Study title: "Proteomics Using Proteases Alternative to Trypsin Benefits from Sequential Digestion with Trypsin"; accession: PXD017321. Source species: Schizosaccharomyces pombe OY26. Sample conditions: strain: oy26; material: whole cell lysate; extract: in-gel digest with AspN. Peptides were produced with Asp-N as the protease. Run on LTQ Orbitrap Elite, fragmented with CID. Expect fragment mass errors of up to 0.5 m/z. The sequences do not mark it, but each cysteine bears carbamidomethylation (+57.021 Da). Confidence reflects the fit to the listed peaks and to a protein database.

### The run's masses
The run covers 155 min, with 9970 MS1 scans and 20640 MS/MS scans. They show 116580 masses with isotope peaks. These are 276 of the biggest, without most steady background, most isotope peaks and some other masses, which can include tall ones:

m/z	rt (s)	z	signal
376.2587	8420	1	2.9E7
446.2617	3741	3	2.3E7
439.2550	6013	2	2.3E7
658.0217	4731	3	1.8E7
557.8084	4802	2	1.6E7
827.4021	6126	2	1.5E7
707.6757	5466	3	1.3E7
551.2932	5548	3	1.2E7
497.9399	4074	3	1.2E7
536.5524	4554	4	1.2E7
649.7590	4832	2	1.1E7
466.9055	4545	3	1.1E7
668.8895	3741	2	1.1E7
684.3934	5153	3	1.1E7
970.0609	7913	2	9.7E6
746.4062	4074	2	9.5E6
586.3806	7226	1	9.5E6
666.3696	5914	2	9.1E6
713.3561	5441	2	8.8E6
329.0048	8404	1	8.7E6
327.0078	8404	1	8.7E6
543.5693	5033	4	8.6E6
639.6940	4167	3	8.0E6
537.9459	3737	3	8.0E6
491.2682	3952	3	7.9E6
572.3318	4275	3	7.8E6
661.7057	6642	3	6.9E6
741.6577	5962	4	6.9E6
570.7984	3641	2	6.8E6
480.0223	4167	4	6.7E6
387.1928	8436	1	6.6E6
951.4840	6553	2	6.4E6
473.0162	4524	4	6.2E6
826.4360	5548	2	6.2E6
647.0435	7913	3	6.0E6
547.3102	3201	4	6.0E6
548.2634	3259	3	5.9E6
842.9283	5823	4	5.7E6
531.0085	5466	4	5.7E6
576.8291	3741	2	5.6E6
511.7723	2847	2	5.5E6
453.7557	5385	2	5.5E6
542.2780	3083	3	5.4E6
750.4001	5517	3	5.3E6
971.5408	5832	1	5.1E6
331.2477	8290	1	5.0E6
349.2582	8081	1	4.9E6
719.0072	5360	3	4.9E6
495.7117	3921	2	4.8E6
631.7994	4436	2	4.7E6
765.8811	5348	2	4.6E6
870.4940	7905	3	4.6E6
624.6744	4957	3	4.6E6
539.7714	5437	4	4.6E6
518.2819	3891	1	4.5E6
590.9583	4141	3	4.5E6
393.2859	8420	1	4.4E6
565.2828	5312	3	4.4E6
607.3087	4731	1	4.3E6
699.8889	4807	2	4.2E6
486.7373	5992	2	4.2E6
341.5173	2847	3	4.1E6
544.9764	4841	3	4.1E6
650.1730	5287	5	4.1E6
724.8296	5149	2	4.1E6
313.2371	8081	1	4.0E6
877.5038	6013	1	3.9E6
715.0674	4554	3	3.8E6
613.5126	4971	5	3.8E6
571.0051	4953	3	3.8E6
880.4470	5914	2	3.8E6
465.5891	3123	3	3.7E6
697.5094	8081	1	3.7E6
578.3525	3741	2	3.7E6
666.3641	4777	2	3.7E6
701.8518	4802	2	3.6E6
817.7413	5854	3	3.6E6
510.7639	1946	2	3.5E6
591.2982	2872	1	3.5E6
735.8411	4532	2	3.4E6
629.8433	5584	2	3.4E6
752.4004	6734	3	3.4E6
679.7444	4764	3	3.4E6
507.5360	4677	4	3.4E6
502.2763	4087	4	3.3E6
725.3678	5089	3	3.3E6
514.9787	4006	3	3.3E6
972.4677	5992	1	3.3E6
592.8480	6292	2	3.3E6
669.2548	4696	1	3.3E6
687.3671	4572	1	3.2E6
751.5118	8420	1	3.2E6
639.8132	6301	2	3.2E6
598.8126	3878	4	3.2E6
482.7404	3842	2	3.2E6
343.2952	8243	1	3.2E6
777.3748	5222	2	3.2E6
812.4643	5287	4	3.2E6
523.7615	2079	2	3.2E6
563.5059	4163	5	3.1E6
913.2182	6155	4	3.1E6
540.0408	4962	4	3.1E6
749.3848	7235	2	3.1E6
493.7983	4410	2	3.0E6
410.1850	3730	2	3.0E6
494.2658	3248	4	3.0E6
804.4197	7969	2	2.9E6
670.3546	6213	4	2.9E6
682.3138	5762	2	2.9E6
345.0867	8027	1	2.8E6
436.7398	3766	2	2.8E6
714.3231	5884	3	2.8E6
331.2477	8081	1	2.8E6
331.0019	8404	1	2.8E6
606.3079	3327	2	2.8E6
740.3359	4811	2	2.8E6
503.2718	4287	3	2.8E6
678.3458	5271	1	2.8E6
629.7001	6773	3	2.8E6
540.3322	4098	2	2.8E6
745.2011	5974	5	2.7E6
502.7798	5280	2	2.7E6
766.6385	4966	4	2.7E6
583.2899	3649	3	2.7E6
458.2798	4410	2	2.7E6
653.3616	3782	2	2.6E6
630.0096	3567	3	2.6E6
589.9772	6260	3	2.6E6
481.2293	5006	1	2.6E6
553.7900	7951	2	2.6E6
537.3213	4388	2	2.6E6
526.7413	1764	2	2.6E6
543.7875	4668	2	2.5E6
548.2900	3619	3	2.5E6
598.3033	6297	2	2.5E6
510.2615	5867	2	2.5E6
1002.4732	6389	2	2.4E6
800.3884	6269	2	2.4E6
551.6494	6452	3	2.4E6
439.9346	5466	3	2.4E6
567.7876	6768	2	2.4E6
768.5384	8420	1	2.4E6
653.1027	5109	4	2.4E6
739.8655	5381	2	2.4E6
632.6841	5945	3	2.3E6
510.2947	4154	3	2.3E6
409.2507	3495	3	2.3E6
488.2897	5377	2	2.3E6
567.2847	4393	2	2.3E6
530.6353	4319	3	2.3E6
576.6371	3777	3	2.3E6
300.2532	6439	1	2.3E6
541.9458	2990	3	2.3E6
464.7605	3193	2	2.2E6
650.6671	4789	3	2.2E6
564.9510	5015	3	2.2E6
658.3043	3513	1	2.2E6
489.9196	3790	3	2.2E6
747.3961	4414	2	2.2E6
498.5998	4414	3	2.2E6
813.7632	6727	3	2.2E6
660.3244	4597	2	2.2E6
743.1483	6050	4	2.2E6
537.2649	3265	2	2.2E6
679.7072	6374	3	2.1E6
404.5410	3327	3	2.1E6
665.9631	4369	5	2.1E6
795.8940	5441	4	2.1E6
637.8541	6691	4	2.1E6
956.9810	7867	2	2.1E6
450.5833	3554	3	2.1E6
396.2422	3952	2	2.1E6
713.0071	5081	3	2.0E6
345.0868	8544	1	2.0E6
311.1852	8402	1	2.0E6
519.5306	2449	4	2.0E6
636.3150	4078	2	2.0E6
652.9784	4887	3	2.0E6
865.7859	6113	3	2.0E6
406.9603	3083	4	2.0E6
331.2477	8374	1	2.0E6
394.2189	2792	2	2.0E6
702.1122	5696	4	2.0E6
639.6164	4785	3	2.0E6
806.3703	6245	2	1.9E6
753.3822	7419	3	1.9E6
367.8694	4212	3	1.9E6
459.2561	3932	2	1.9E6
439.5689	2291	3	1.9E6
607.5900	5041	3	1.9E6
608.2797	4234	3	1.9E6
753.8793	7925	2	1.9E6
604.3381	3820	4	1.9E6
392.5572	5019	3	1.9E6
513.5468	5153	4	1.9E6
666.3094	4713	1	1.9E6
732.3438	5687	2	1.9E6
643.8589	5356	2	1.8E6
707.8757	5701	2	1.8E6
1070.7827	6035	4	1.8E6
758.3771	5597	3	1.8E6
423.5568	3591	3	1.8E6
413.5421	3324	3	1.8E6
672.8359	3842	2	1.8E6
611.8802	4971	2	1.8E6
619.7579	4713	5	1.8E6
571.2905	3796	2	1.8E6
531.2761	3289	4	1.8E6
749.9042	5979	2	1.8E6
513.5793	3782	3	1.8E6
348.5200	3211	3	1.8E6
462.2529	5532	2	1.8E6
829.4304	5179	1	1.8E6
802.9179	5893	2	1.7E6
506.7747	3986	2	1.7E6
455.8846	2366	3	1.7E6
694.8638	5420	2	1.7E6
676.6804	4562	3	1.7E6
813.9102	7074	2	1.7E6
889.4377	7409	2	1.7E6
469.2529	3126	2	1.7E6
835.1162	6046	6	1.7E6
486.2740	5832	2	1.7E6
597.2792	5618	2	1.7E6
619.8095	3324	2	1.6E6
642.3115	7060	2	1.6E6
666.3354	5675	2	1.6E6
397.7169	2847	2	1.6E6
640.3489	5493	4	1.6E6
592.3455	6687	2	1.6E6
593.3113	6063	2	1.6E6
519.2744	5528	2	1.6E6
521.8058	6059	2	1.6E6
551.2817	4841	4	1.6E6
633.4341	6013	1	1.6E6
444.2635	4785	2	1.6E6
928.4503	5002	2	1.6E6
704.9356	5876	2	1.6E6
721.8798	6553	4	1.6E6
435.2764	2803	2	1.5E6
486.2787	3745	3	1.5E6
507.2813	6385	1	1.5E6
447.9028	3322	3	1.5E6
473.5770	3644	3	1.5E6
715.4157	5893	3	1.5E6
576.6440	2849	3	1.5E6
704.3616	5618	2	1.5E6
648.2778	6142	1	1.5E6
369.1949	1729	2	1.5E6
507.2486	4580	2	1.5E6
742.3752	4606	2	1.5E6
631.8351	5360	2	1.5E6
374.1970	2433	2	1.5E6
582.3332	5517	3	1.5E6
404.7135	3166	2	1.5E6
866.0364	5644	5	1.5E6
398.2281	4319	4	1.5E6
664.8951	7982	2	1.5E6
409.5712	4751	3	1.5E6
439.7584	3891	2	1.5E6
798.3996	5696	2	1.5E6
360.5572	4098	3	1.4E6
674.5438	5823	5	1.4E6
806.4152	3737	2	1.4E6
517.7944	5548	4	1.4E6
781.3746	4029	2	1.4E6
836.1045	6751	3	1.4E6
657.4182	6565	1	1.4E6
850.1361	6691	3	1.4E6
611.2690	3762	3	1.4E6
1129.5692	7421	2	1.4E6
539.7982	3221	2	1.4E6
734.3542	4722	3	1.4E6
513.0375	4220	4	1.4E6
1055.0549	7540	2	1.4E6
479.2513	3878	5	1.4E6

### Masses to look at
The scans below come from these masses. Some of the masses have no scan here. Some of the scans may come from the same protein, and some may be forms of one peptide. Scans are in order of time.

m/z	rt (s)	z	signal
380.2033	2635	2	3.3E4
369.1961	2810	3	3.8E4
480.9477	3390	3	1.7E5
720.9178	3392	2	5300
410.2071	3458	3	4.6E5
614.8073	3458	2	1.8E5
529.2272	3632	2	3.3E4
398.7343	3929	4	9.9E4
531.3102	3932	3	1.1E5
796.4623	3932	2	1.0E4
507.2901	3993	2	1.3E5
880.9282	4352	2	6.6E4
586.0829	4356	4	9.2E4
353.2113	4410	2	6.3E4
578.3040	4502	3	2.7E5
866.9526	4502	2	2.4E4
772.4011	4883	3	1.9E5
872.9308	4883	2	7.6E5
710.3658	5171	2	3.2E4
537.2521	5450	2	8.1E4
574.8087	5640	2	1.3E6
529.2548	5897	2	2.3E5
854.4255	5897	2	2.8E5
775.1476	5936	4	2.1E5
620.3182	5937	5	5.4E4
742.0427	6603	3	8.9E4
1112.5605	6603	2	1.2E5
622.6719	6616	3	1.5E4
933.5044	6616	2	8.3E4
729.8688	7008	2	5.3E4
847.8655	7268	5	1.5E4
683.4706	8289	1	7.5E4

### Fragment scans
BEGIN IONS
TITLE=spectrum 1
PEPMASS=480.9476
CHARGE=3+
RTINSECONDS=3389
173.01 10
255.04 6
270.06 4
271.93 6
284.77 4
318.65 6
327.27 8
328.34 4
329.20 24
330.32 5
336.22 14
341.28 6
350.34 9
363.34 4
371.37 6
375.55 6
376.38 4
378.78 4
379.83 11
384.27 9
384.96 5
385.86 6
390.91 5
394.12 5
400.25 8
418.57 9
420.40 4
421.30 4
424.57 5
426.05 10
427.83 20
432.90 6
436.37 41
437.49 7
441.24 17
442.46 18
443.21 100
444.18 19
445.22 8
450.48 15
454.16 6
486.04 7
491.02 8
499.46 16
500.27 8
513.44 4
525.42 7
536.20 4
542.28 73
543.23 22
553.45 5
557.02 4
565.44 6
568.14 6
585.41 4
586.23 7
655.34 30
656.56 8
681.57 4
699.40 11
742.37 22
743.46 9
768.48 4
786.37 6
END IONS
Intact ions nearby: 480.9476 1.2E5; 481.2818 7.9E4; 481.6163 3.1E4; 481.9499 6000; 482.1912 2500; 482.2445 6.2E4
Leading candidate: DRKVSLSLVNGPR
Posterior probability: 0.99
Peaks accounted for: 443.21 = y4, 542.28 = y5, 655.34 = y6, 329.20 = y3, 742.37 = y7, 543.23 = y5 iso1, 444.18 = y4 iso1, 441.24 = b8-H2O++, 450.48 = b8++, 699.40 = b6, 350.34 = b6++, 743.46 = y7 iso1, 400.25 = b3, 586.23 = b5, 786.37 = b7

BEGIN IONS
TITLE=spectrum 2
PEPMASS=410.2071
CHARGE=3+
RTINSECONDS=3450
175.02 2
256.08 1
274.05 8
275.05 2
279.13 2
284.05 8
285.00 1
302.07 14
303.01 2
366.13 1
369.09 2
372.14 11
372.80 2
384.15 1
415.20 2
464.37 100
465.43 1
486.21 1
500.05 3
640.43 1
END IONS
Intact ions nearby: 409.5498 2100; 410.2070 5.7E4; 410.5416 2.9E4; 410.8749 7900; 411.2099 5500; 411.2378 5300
Leading candidate: DWLAGERPER
Posterior probability: 0.99
Peaks accounted for: 464.37 = y8++, 302.07 = b2, 372.14 = y6++ or y9+++, 274.05 = a2, 284.05 = b2-H2O

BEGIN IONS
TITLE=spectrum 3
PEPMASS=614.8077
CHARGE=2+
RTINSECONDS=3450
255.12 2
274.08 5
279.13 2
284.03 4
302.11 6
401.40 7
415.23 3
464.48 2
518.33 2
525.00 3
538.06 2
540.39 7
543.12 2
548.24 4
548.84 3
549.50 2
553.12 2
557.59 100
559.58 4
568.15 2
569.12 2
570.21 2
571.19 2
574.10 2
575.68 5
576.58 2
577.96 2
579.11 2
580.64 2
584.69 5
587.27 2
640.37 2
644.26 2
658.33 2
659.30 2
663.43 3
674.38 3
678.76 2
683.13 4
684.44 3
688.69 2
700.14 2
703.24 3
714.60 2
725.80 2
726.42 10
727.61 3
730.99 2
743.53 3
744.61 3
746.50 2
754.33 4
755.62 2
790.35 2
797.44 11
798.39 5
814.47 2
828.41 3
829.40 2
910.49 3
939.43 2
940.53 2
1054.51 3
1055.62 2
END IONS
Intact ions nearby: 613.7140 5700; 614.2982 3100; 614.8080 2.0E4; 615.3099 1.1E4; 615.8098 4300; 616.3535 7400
Leading candidate: DWLAGERPER
Posterior probability: 0.99
Peaks accounted for: 557.59 = y9++, 797.44 = y7-NH3, 726.42 = y6-NH3, 540.39 = y4-NH3, 302.11 = b2, 274.08 = a2, 798.39 = y7-NH3 iso1, 284.03 = b2-H2O, 910.49 = y8-NH3, 1054.51 = b9, 415.23 = b3, 727.61 = y6-NH3 iso1, 828.41 = b7, 814.47 = y7, 1055.62 = b9 iso1, 829.40 = b7 iso1

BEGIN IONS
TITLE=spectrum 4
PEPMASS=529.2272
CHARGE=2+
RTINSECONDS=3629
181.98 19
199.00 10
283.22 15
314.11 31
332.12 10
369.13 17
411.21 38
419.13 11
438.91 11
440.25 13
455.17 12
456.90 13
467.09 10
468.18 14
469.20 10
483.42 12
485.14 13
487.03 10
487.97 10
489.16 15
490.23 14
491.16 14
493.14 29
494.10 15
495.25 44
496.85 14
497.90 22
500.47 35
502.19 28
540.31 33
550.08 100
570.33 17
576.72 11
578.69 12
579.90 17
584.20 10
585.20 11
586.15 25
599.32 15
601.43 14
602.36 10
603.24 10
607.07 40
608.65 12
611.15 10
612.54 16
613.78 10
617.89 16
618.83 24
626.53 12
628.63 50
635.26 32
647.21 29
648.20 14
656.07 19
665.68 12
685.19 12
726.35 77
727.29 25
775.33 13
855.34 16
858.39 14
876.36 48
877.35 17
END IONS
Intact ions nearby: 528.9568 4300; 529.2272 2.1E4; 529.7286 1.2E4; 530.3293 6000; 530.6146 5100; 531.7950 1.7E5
Leading candidate: DSEWEKTY
Posterior probability: 0.99
Peaks accounted for: 726.35 = y5, 876.36 = b7, 411.21 = y3, 540.31 = y4, 314.11 = b3-H2O, 647.21 = b5, 727.29 = y5 iso1, 181.98 = y1, 877.35 = b7 iso1, 855.34 = y6, 283.22 = y2, 648.20 = b5 iso1, 858.39 = b7-H2O, 775.33 = b6, 332.12 = b3

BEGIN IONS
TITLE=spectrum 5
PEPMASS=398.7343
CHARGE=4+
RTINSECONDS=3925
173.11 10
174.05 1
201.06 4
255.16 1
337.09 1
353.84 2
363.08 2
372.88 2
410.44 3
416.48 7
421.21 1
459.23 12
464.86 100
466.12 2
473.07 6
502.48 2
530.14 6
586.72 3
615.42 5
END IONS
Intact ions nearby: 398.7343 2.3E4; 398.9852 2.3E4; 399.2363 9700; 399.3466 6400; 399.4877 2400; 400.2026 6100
Leading candidate: SLYGLNLSLRKEKA
Posterior probability: 0.99
Peaks accounted for: 464.86 = y12+++, 459.23 = b12+++ or y12-NH3+++, 173.11 = a2, 530.14 = y9++, 473.07 = y8++, 586.72 = y10++, 353.84 = y9+++

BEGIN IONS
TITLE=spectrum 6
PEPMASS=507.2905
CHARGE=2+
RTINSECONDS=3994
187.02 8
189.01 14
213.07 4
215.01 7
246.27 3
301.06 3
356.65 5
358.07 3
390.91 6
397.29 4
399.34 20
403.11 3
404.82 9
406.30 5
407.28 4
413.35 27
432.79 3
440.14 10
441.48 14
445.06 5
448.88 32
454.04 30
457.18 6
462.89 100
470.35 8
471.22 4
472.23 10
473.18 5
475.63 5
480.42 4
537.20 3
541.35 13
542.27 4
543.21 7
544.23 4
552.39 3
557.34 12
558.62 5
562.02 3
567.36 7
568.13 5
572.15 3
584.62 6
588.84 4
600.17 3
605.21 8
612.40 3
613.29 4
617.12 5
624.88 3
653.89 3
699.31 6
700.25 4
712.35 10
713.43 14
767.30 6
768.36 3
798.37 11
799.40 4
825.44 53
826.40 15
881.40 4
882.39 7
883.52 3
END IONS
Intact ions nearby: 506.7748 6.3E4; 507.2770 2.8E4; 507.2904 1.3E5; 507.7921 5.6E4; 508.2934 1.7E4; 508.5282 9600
Leading candidate: DGQGVRVIVA
Posterior probability: 0.99
Peaks accounted for: 462.89 = b9++, 825.44 = b8, 413.35 = b8++, 826.40 = b8 iso1, 713.43 = y7, 189.01 = y2, 557.34 = y5, 440.14 = b5-NH3, 712.35 = b7, 457.18 = b5, 613.29 = b6, 358.07 = b4, 301.06 = b3

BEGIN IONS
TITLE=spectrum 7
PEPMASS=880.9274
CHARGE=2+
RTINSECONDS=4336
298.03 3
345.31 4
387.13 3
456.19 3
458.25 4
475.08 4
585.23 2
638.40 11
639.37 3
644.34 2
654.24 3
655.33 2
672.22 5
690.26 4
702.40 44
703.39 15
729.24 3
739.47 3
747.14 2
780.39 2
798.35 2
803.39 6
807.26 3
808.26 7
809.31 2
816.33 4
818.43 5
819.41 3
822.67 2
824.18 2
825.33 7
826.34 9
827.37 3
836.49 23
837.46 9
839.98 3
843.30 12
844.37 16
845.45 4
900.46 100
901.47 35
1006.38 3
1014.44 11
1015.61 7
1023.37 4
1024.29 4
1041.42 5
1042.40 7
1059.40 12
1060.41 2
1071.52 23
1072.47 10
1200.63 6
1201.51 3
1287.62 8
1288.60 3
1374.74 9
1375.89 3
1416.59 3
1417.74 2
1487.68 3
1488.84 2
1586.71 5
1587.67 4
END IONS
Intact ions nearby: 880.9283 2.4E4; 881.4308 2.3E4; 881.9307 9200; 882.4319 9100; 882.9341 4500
Leading candidate: DSLASSEGNPTPM[+15.9949]LAVR
Posterior probability: 0.99
Peaks accounted for: 900.46 = y8, 702.40 = y6, 901.47 = y8 iso1, 1071.52 = y10, 844.37 = b9-NH3, 703.39 = y6 iso1, 843.30 = b9-H2O, 1059.40 = b11, 1014.44 = y9, 1072.47 = y10 iso1, 1374.74 = y13, 1287.62 = y12, 1015.61 = y9 iso1, 1042.40 = b11-NH3, 803.39 = y7, 1200.63 = y11, 672.22 = b7-H2O, 1041.42 = b11-H2O, 1586.71 = b16, 845.45 = b9-NH3 iso1, 1587.67 = b16 iso1, 690.26 = b7, 345.31 = y3, 458.25 = y4, 1487.68 = b15, 1201.51 = y11 iso1, 1288.60 = y12 iso1, 1375.89 = y13 iso1, 729.24 = b8-H2O, 387.13 = b4, 1416.59 = b14, 298.03 = b3-H2O, 456.19 = b5-H2O, 1488.84 = b15 iso1, 1417.74 = b14 iso1, 644.34 = y12++, 747.14 = b8, 1060.41 = b11 iso1

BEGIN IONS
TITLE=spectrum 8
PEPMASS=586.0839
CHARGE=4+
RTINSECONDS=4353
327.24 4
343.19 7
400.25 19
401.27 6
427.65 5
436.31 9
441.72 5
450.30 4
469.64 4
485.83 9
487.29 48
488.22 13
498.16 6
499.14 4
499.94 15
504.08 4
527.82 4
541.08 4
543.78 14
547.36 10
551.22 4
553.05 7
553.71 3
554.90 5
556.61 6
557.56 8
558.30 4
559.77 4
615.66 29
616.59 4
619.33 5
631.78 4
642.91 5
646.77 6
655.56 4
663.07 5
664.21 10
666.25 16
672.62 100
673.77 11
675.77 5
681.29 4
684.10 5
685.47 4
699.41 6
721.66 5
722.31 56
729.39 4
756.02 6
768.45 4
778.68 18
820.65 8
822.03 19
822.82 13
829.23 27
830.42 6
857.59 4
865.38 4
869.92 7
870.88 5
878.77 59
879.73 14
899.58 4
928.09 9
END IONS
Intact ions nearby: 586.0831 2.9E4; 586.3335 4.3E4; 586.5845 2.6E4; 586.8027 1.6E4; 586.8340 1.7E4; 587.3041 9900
Leading candidate: DRKVSLSLVNGPRSFVVSGPAR
Posterior probability: 0.99
Peaks accounted for: 672.62 = y13++, 878.77 = y17++ or b16++, 722.31 = y14++, 487.29 = y5, 615.66 = y12++, 829.23 = b15++, 822.03 = y16++, 400.25 = y4 or b3, 778.68 = y15++, 499.94 = b9++, 488.22 = y5 iso1, 928.09 = b17++, 699.41 = b6, 768.45 = b7-H2O, 685.47 = y7, 899.58 = b8

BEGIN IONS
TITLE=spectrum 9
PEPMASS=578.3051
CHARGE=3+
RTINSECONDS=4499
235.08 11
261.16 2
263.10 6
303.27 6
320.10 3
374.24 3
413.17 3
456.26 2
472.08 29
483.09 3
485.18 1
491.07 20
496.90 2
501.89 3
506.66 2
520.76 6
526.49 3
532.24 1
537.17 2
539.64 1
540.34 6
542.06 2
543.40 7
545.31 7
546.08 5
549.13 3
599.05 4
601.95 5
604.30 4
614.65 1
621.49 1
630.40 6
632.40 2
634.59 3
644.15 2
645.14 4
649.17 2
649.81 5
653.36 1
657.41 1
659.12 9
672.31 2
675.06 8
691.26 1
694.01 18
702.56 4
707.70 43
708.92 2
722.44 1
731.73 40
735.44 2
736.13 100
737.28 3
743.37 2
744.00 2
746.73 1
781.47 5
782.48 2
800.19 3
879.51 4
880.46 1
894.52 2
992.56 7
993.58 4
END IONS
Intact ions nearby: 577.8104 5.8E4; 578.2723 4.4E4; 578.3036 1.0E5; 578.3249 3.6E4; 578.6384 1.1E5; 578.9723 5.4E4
Leading candidate: DFGPGGISGVGSLTRANK
Posterior probability: 0.99
Peaks accounted for: 736.13 = y16++, 707.70 = y15++, 472.08 = y15+++, 491.07 = y16+++, 235.08 = a2, 659.12 = y14++, 545.31 = y11++, 630.40 = y13++, 263.10 = b2, 601.95 = y12++, 702.56 = y6, 501.89 = y10++, 320.10 = b3

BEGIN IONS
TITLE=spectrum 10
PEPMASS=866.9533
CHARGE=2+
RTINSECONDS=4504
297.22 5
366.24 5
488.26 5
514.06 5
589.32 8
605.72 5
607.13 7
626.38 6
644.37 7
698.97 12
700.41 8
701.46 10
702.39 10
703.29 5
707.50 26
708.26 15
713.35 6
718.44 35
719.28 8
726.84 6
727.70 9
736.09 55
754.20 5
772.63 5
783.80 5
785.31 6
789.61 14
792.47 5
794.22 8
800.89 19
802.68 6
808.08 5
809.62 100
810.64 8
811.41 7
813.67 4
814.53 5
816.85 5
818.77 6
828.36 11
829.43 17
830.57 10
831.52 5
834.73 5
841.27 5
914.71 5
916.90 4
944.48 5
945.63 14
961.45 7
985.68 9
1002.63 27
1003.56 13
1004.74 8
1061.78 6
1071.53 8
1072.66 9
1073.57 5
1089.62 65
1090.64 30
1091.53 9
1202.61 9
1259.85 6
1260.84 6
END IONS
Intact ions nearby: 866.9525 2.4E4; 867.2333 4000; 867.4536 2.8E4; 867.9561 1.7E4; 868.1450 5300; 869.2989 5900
The same neutral mass as scan 9, at another charge and at about the same time. Shared peaks include that scan's y6, y15++ and y16++.
Leading candidate: DFGPGGISGVGSLTRANK
Posterior probability: 0.99
Peaks accounted for: 809.62 = y17++, 1089.62 = y11, 736.09 = y16++, 1090.64 = y11 iso1, 1002.63 = y10, 707.50 = y15++, 829.43 = y8-NH3, 945.63 = y9, 789.61 = y7, 1003.56 = y10 iso1, 828.36 = y8-H2O, 702.39 = y6, 830.57 = y8-NH3 iso1, 701.46 = b15++, 985.68 = y10-NH3, 1072.66 = y11-NH3, 1202.61 = y12, 1071.53 = y11-H2O, 794.22 = b17++, 589.32 = y5, 644.37 = b7, 713.35 = b8-H2O, 1259.85 = y13, 626.38 = b7-H2O, 488.26 = y4, 1073.57 = y11-NH3 iso1, 944.48 = b11

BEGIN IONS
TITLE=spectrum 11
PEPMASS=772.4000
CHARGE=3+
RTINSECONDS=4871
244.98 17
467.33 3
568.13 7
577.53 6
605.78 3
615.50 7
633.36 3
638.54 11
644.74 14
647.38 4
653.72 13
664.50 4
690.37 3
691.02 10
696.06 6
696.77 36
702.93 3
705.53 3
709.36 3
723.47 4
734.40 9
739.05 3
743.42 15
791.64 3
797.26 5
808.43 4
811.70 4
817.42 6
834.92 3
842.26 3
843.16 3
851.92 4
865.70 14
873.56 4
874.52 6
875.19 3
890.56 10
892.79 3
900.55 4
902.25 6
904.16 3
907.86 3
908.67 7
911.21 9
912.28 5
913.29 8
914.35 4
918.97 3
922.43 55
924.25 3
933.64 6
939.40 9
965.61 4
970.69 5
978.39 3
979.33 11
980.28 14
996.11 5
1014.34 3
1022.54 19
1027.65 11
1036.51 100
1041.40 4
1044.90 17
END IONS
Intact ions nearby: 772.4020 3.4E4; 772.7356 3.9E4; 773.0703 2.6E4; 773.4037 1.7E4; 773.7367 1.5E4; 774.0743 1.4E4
Leading candidate: DLPIETLNKHIETTNTHLPE
Posterior probability: 0.90
Peaks accounted for: 1036.51 = b18++, 696.77 = y18+++, 244.98 = y2, 865.70 = y15-H2O++, 653.72 = b17+++, 979.33 = b17++, 734.40 = y19+++, 911.21 = b16++, 939.40 = y16++, 874.52 = y15++, 1041.40 = y9

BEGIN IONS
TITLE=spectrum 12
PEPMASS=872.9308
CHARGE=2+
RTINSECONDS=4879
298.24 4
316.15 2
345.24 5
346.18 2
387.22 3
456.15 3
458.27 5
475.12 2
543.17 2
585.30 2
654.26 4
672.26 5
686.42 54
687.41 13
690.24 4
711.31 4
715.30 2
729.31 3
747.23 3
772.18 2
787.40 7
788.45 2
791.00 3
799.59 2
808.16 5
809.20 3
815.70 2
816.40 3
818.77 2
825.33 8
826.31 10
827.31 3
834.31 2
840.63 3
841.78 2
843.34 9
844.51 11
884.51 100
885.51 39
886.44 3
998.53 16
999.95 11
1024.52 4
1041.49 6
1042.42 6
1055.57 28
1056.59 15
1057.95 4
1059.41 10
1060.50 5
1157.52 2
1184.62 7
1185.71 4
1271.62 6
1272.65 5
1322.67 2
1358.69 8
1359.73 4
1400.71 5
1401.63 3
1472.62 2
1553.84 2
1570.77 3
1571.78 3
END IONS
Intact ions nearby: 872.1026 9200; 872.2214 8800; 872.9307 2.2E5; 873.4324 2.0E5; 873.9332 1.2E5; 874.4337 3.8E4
Against scan 7, this peptide measures about 15.99 Da lighter. Shared peaks include that scan's b4, b7, b8, b11, y3 and y4. Moved by the same mass: that scan's b14 to 1400.71, b16 to 1570.77, y6 to 686.42, y7 to 787.40, y8 to 884.51.
Leading candidate: DSLASSEGNPTPMLAVR
Posterior probability: 0.99
Peaks accounted for: 884.51 = y8, 686.42 = y6, 885.51 = y8 iso1, 1055.57 = y10, 998.53 = y9, 1056.59 = y10 iso1, 687.41 = y6 iso1, 1059.41 = b11, 843.34 = b9-H2O, 1358.69 = y13, 1184.62 = y11, 787.40 = y7, 1041.49 = b11-H2O, 1271.62 = y12, 345.24 = y3, 1272.65 = y12 iso1, 672.26 = b7-H2O, 458.27 = y4, 1060.50 = b11 iso1, 1400.71 = b14, 1185.71 = y11 iso1, 1359.73 = y13 iso1, 298.24 = b3-H2O, 690.24 = b7, 1570.77 = b16, 456.15 = b5-H2O, 1571.78 = b16 iso1, 1401.63 = b14 iso1, 747.23 = b8, 387.22 = b4, 729.31 = b8-H2O, 543.17 = b6-H2O, 316.15 = b3, 1553.84 = b16-NH3, 788.45 = y7 iso1

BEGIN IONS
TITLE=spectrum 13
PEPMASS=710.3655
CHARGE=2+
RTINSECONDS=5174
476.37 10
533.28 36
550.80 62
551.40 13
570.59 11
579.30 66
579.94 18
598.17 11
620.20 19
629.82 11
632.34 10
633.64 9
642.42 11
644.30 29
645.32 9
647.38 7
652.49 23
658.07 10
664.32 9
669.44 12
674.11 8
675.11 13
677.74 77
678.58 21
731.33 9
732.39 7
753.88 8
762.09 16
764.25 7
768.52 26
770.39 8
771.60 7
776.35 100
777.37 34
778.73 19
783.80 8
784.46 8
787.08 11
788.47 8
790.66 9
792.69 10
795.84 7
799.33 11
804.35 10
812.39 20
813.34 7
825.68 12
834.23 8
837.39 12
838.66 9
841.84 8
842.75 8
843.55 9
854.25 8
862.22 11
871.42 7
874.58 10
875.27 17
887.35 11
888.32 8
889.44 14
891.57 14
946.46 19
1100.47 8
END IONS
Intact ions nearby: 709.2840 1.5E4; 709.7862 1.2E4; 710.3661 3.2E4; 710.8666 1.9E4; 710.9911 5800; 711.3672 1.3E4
Compared with scan 10, this peptide measures about 313.18 Da lighter. The peaks in common include scan 10's b7. Moved by the same mass: that scan's y7 to 476.37 (y4 here), y9 to 632.34 (y6 here), y11 to 776.35 (y8 here), y12 to 889.44 (y9 here), y13 to 946.46 (y10 here).
Leading candidate: DFGPGGISGVGSLTR
Posterior probability: 0.99
Peaks accounted for: 776.35 = y8, 579.30 = y13++, 550.80 = y12++, 533.28 = y5, 777.37 = y8 iso1, 644.30 = b7, 946.46 = y10, 889.44 = y9, 887.35 = b10, 476.37 = y4, 632.34 = y6, 645.32 = b7 iso1, 731.33 = b8, 770.39 = b9-H2O, 1100.47 = y12, 888.32 = b10 iso1, 788.47 = b9, 871.42 = y9-H2O

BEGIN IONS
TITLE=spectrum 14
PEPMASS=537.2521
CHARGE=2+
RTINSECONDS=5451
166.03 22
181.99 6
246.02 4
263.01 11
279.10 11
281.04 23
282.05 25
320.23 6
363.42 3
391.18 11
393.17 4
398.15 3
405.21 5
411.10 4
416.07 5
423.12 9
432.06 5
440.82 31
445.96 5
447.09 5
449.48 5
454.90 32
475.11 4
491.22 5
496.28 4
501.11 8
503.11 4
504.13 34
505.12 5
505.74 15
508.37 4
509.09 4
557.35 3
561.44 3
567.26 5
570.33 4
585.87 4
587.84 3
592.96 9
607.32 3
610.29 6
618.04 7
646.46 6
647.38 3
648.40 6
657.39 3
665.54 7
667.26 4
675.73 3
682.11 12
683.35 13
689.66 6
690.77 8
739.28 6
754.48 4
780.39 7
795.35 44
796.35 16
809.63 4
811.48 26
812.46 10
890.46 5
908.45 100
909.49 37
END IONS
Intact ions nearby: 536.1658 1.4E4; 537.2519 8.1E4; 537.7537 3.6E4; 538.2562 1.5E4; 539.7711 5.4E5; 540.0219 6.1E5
Leading candidate: DM[+15.9949]GAKFEIF
Posterior probability: 0.99
Peaks accounted for: 908.45 = b8, 795.35 = b7, 909.49 = b8 iso1, 454.90 = b8++, 811.48 = y7, 166.03 = y1, 796.35 = b7 iso1, 683.35 = y5, 391.18 = b4, 279.10 = y2, 263.01 = b2, 812.46 = y7 iso1, 501.11 = b5-H2O, 648.40 = b6-H2O, 320.23 = b3, 890.46 = b8-H2O, 754.48 = y6

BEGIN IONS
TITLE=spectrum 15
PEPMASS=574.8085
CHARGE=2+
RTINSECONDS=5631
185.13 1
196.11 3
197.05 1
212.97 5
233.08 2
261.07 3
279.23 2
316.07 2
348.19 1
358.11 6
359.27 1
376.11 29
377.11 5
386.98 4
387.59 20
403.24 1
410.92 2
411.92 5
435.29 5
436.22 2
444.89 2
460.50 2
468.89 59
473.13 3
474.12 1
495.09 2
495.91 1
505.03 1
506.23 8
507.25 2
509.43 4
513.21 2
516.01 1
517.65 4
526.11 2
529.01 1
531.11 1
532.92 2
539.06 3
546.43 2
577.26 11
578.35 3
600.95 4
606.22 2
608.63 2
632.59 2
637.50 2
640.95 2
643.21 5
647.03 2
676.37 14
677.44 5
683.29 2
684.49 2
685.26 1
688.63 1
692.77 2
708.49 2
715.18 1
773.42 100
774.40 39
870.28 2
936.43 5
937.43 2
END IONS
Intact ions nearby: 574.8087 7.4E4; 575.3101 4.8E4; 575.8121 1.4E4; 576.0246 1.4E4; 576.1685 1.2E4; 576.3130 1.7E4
Leading candidate: DPYPVAARFL
Posterior probability: 0.99
Peaks accounted for: 773.42 = y7, 468.89 = y8++, 774.40 = y7 iso1, 376.11 = b3, 387.59 = y7++, 676.37 = y6, 577.26 = y5, 506.23 = y4, 358.11 = b3-H2O, 435.29 = y3, 212.97 = b2, 677.44 = y6 iso1, 936.43 = y8, 643.21 = b6, 377.11 = b3 iso1, 261.07 = y2-H2O, 473.13 = b4, 578.35 = y5 iso1, 937.43 = y8 iso1, 870.28 = b8, 507.25 = y4 iso1, 436.22 = y3 iso1, 359.27 = b3-H2O iso1

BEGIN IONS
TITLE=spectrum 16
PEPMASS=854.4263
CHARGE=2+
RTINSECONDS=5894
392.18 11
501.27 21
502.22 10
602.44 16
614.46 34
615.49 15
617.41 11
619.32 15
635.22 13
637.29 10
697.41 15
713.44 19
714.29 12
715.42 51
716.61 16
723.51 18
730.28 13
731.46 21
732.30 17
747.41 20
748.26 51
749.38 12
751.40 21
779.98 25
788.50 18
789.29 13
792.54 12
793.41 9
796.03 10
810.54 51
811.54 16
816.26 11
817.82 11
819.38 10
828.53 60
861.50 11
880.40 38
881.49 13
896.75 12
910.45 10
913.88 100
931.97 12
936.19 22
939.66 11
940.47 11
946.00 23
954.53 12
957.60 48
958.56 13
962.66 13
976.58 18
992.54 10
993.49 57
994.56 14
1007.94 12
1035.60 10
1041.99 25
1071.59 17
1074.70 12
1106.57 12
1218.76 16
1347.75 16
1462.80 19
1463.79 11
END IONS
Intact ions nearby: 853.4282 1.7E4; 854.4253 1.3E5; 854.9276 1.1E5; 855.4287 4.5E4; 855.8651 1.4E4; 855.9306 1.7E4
Leading candidate: DVGKTTLIENFEDLN
Posterior probability: 0.99
Peaks accounted for: 828.53 = b8, 993.49 = y8, 810.54 = b8-H2O, 715.42 = b7, 957.60 = b9, 880.40 = y7, 751.40 = y6, 501.27 = b5, 747.41 = y13++, 1462.80 = b13, 1071.59 = b10, 811.54 = b8-H2O iso1, 1218.76 = b11, 602.44 = b6, 1347.75 = b12, 716.61 = b7 iso1, 619.32 = y5-H2O, 697.41 = b7-H2O, 994.56 = y8 iso1, 958.56 = b9 iso1, 881.49 = y7 iso1, 1106.57 = y9, 940.47 = b9-NH3, 1463.79 = b13 iso1, 637.29 = y5

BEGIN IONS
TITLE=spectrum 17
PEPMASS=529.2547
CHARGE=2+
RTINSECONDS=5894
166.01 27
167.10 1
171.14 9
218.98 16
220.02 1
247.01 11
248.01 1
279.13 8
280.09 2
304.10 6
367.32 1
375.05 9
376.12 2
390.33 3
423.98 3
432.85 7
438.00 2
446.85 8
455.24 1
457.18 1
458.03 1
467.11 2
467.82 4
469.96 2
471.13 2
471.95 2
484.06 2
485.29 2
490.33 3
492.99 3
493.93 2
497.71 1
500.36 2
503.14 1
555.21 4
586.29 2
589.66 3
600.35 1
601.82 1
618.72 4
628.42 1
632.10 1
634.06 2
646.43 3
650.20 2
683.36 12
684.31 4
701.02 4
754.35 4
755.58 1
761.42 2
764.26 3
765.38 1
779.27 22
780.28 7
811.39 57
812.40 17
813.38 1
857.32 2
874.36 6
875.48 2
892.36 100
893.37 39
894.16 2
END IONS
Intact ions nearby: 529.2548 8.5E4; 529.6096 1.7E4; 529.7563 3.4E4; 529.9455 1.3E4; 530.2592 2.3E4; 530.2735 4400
Compared with scan 14, the neutral mass is about 15.99 Da lighter. The peaks in common include that scan's y1, y2, y5, y6 and y7. Moved by the same mass: that scan's b2 to 247.01, b3 to 304.10, b4 to 375.05, b7 to 779.27, b8 to 892.36.
Leading candidate: DMGAKFEIF
Posterior probability: 0.99
Peaks accounted for: 892.36 = b8, 811.39 = y7, 893.37 = b8 iso1, 166.01 = y1, 779.27 = b7, 812.40 = y7 iso1, 218.98 = a2, 683.36 = y5, 247.01 = b2, 375.05 = b4, 446.85 = b8++, 279.13 = y2, 780.28 = b7 iso1, 874.36 = b8-H2O, 304.10 = b3, 684.31 = y5 iso1, 754.35 = y6, 555.21 = y4, 485.29 = b5-H2O, 875.48 = b8-H2O iso1, 376.12 = b4 iso1

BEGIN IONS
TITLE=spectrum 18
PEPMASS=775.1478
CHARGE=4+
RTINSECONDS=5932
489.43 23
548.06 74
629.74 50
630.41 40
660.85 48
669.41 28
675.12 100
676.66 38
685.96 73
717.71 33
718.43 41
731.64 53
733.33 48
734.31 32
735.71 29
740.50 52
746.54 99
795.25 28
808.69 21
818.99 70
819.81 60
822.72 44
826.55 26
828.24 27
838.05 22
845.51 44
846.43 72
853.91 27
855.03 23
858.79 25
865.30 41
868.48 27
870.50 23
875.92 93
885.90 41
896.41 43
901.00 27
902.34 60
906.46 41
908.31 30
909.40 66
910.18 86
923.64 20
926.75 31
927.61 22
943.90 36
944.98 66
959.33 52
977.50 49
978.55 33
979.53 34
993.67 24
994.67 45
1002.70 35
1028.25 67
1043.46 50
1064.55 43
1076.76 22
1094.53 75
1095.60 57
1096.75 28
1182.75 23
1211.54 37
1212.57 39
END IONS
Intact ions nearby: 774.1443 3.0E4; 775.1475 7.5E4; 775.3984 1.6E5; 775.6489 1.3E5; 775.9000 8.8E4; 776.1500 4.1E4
Leading candidate: DDFQKVYFPAHIVEQVSPEKFKFEAV
Posterior probability: 0.99
Peaks accounted for: 875.92 = y15++, 1094.53 = y9, 685.96 = y18+++, 818.99 = y14++, 1028.25 = y18++, 909.40 = b15++, 1095.60 = y9 iso1, 959.33 = b16++, 740.50 = y6, 1043.46 = b8, 733.33 = b6, 845.51 = b14++, 896.41 = b7, 1211.54 = b10, 943.90 = y16++, 1002.70 = b17++, 979.53 = y17++, 868.48 = y7, 993.67 = b17-H2O++

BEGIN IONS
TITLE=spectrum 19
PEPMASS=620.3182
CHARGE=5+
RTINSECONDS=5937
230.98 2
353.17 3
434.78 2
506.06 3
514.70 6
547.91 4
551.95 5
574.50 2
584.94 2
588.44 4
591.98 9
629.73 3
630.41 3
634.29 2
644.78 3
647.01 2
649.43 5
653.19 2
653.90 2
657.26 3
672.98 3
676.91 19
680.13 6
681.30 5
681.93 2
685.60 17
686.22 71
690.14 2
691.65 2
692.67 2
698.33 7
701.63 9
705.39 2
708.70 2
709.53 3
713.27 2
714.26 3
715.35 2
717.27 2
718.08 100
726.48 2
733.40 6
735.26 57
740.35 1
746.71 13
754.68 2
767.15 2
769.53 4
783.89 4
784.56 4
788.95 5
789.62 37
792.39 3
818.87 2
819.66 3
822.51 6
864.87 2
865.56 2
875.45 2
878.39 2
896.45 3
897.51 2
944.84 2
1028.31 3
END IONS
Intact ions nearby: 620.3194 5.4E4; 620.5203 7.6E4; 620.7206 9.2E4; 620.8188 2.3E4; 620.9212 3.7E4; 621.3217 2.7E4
Same neutral mass as scan 18, in a different charge state and at about the same time. Shared peaks include that scan's b6, b7, y15++ and y18++.
Leading candidate: DDFQKVYFPAHIVEQVSPEKFKFEAV
Posterior probability: 0.90
Peaks accounted for: 733.40 = b6, 769.53 = y13++, 896.45 = b7, 1028.31 = y18++, 506.06 = b4, 875.45 = y15++, 230.98 = b2, 897.51 = b7 iso1

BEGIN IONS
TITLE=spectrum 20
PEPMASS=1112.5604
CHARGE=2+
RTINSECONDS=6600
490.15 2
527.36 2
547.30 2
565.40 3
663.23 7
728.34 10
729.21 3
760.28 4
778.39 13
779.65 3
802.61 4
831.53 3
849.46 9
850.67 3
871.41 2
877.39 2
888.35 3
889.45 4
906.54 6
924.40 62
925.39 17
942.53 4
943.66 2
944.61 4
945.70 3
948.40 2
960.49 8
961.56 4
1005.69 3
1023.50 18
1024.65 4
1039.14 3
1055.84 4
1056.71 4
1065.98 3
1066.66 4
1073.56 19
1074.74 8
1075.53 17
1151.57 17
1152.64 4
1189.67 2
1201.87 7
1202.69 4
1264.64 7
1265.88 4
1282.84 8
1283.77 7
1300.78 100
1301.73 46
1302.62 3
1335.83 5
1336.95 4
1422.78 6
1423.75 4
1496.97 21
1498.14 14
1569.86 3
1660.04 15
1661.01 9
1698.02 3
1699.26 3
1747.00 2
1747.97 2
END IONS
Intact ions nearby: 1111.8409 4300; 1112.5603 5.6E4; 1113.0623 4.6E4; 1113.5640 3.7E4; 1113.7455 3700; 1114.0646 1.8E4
Leading candidate: DLQGLQFSALKVPVYSTDDAG
Posterior probability: 0.99
Peaks accounted for: 1300.78 = b12, 924.40 = y9, 1301.73 = b12 iso1, 1496.97 = b14, 1073.56 = b10, 1023.50 = y10, 925.39 = y9 iso1, 1151.57 = y11, 1660.04 = b15, 1498.14 = b14 iso1, 728.34 = y7, 1661.01 = b15 iso1, 849.46 = y16++, 1282.84 = b12-H2O, 1074.74 = b10 iso1, 960.49 = b9, 1264.64 = y12, 1422.78 = y14, 1335.83 = y13, 1152.64 = y11 iso1, 1423.75 = y14 iso1, 889.45 = b8, 1056.71 = b10-NH3, 942.53 = b9-H2O, 1336.95 = y13 iso1, 961.56 = b9 iso1, 1024.65 = y10 iso1, 1569.86 = y15, 565.40 = y6, 1698.02 = y16, 729.21 = y7 iso1, 1747.00 = b16, 943.66 = b9-H2O iso1, 1747.97 = b16 iso1, 527.36 = b5, 547.30 = y6-H2O, 871.41 = b8-H2O

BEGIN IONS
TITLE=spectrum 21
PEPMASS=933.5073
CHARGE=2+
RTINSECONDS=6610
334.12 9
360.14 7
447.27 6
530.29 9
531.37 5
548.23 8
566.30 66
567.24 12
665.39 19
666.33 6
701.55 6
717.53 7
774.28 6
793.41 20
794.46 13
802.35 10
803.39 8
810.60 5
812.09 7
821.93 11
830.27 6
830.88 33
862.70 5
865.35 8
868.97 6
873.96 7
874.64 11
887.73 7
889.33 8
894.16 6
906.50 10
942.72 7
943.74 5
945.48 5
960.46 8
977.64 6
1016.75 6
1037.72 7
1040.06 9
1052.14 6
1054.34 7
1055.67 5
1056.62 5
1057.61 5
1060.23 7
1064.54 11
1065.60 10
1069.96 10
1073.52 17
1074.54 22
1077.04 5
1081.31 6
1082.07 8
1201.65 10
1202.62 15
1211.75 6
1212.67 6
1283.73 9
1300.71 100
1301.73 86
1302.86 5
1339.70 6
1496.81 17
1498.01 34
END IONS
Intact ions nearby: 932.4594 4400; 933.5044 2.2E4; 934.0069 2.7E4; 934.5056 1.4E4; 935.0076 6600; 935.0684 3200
Against scan 20, the neutral mass is about 358.11 Da lighter. Shared peaks include scan 20's b8, b10, b12 and b14. Moved by the same mass: scan 20's y9 to 566.30 (y5 here), y10 to 665.39 (y6 here), y11 to 793.41 (y7 here), y12 to 906.50 (y8 here), y13 to 977.64 (y9 here).
Leading candidate: DLQGLQFSALKVPVYST
Posterior probability: 0.99
Peaks accounted for: 1300.71 = b12, 1301.73 = b12 iso1, 566.30 = y5, 830.88 = b15++, 793.41 = y7, 665.39 = y6, 1496.81 = b14, 1073.52 = b10, 794.46 = y7 iso1, 567.24 = y5 iso1, 1064.54 = y10, 906.50 = y8, 1201.65 = b11, 802.35 = b7, 1283.73 = b12-NH3, 548.23 = y5-H2O, 889.33 = b8, 873.96 = b16++, 1339.70 = y12, 666.33 = y6 iso1, 977.64 = y9, 1211.75 = y11, 1056.62 = b10-NH3, 1055.67 = b10-H2O

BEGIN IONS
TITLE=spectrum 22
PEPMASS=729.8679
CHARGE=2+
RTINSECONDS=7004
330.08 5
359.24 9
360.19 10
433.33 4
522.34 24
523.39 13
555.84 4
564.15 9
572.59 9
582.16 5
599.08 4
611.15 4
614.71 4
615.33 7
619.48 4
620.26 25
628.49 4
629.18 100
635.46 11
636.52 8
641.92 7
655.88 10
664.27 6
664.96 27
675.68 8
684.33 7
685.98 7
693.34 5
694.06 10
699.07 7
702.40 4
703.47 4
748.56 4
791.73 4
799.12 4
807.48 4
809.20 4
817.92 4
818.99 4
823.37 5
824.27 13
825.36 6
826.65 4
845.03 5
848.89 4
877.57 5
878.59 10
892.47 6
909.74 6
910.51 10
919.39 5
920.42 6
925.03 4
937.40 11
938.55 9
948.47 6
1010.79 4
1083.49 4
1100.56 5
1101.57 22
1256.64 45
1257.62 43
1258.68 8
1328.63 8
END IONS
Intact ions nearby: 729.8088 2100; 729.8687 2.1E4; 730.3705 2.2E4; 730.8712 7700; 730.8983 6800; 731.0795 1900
Leading candidate: DMTYAELLYRAI
Posterior probability: 0.99
Peaks accounted for: 629.18 = b10++, 1256.64 = b10, 1257.62 = b10 iso1, 522.34 = y4, 824.27 = b7, 937.40 = b8, 635.46 = y5, 359.24 = y3, 564.15 = b5-H2O, 825.36 = b7 iso1, 948.47 = y8, 1100.56 = b9, 582.16 = b5, 877.57 = y7, 330.08 = b3-H2O, 693.34 = b6-H2O, 919.39 = b8-H2O, 748.56 = y6

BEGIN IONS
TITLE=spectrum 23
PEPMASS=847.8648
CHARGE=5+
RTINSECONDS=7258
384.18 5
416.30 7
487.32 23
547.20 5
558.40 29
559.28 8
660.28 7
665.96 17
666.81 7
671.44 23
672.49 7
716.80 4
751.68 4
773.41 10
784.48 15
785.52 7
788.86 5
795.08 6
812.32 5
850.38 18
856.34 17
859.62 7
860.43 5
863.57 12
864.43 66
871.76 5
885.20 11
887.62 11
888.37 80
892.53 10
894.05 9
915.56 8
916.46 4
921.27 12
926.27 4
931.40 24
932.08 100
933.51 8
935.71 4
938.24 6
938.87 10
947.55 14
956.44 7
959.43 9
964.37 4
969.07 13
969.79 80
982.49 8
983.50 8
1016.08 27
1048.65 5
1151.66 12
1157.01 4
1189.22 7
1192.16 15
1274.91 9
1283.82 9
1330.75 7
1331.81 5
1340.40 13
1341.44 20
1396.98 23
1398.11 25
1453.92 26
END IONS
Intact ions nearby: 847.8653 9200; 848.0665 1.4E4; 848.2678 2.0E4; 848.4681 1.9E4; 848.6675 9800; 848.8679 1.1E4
Leading candidate: VEAEQVHQSLRSLVLSYAHFSPSILIPASQYLLAAQLR
Posterior probability: 0.90
Peaks accounted for: 558.40 = y5, 1396.98 = b25++, 487.32 = y4, 671.44 = y6, 665.96 = y12++, 856.34 = b23+++, 784.48 = y7, 947.55 = y8, 1340.40 = b24++, 1151.66 = b31+++, 894.05 = b24+++, 1283.82 = b23++, 559.28 = y5 iso1, 785.52 = y7 iso1, 1330.75 = y12, 416.30 = y3, 672.49 = y6 iso1, 1331.81 = y12 iso1

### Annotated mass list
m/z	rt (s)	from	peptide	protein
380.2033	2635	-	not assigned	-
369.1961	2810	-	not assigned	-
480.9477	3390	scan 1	DRKVSLSLVNGPR	fas1
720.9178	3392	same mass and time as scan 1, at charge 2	DRKVSLSLVNGPR	fas1
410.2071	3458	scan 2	DWLAGERPER	fas1
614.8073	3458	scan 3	DWLAGERPER	fas1
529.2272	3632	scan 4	DSEWEKTY	fas1
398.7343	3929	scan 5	SLYGLNLSLRKEKA	fas1
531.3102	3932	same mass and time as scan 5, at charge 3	SLYGLNLSLRKEKA	fas1
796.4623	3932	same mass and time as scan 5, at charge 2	SLYGLNLSLRKEKA	fas1
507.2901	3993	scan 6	DGQGVRVIVA	fas1
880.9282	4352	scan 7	DSLASSEGNPTPM[+15.9949]LAVR	fas1
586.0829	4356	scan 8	DRKVSLSLVNGPRSFVVSGPAR	fas1
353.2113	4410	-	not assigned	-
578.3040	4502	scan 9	DFGPGGISGVGSLTRANK	fas1
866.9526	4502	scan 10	DFGPGGISGVGSLTRANK	fas1
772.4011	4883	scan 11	DLPIETLNKHIETTNTHLPE	fas1
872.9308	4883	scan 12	DSLASSEGNPTPMLAVR	fas1
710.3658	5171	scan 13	DFGPGGISGVGSLTR	fas1
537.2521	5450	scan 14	DM[+15.9949]GAKFEIF	fas1
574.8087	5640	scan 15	DPYPVAARFL	fas1
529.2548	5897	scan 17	DMGAKFEIF	fas1
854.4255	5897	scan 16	DVGKTTLIENFEDLN	fas1
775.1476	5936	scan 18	DDFQKVYFPAHIVEQVSPEKFKFEAV	fas1
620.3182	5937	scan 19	DDFQKVYFPAHIVEQVSPEKFKFEAV	fas1
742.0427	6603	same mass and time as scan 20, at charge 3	DLQGLQFSALKVPVYSTDDAG	fas1
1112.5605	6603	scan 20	DLQGLQFSALKVPVYSTDDAG	fas1
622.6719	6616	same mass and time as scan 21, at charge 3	DLQGLQFSALKVPVYST	fas1
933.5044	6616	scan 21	DLQGLQFSALKVPVYST	fas1
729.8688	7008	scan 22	DMTYAELLYRAI	fas1
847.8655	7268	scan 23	VEAEQVHQSLRSLVLSYAHFSPSILIPASQYLLAAQLR	fas1
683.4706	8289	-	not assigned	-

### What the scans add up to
- Scans 1, 2, 3, 4, 5, 6, 7, 8, 9, 10, 11, 12, 13, 14, 15, 16, 17, 18, 19, 20, 21, 22 and 23: 18 peptides of Fatty acid synthase subunit beta (fas1, Q9UUG0). These scans cover residues 2-39, 215-224, 322-394, 437-457, 496-523, 530-538, 819-826, 887-912, 917-928 and 962-986 of its 2073 residues.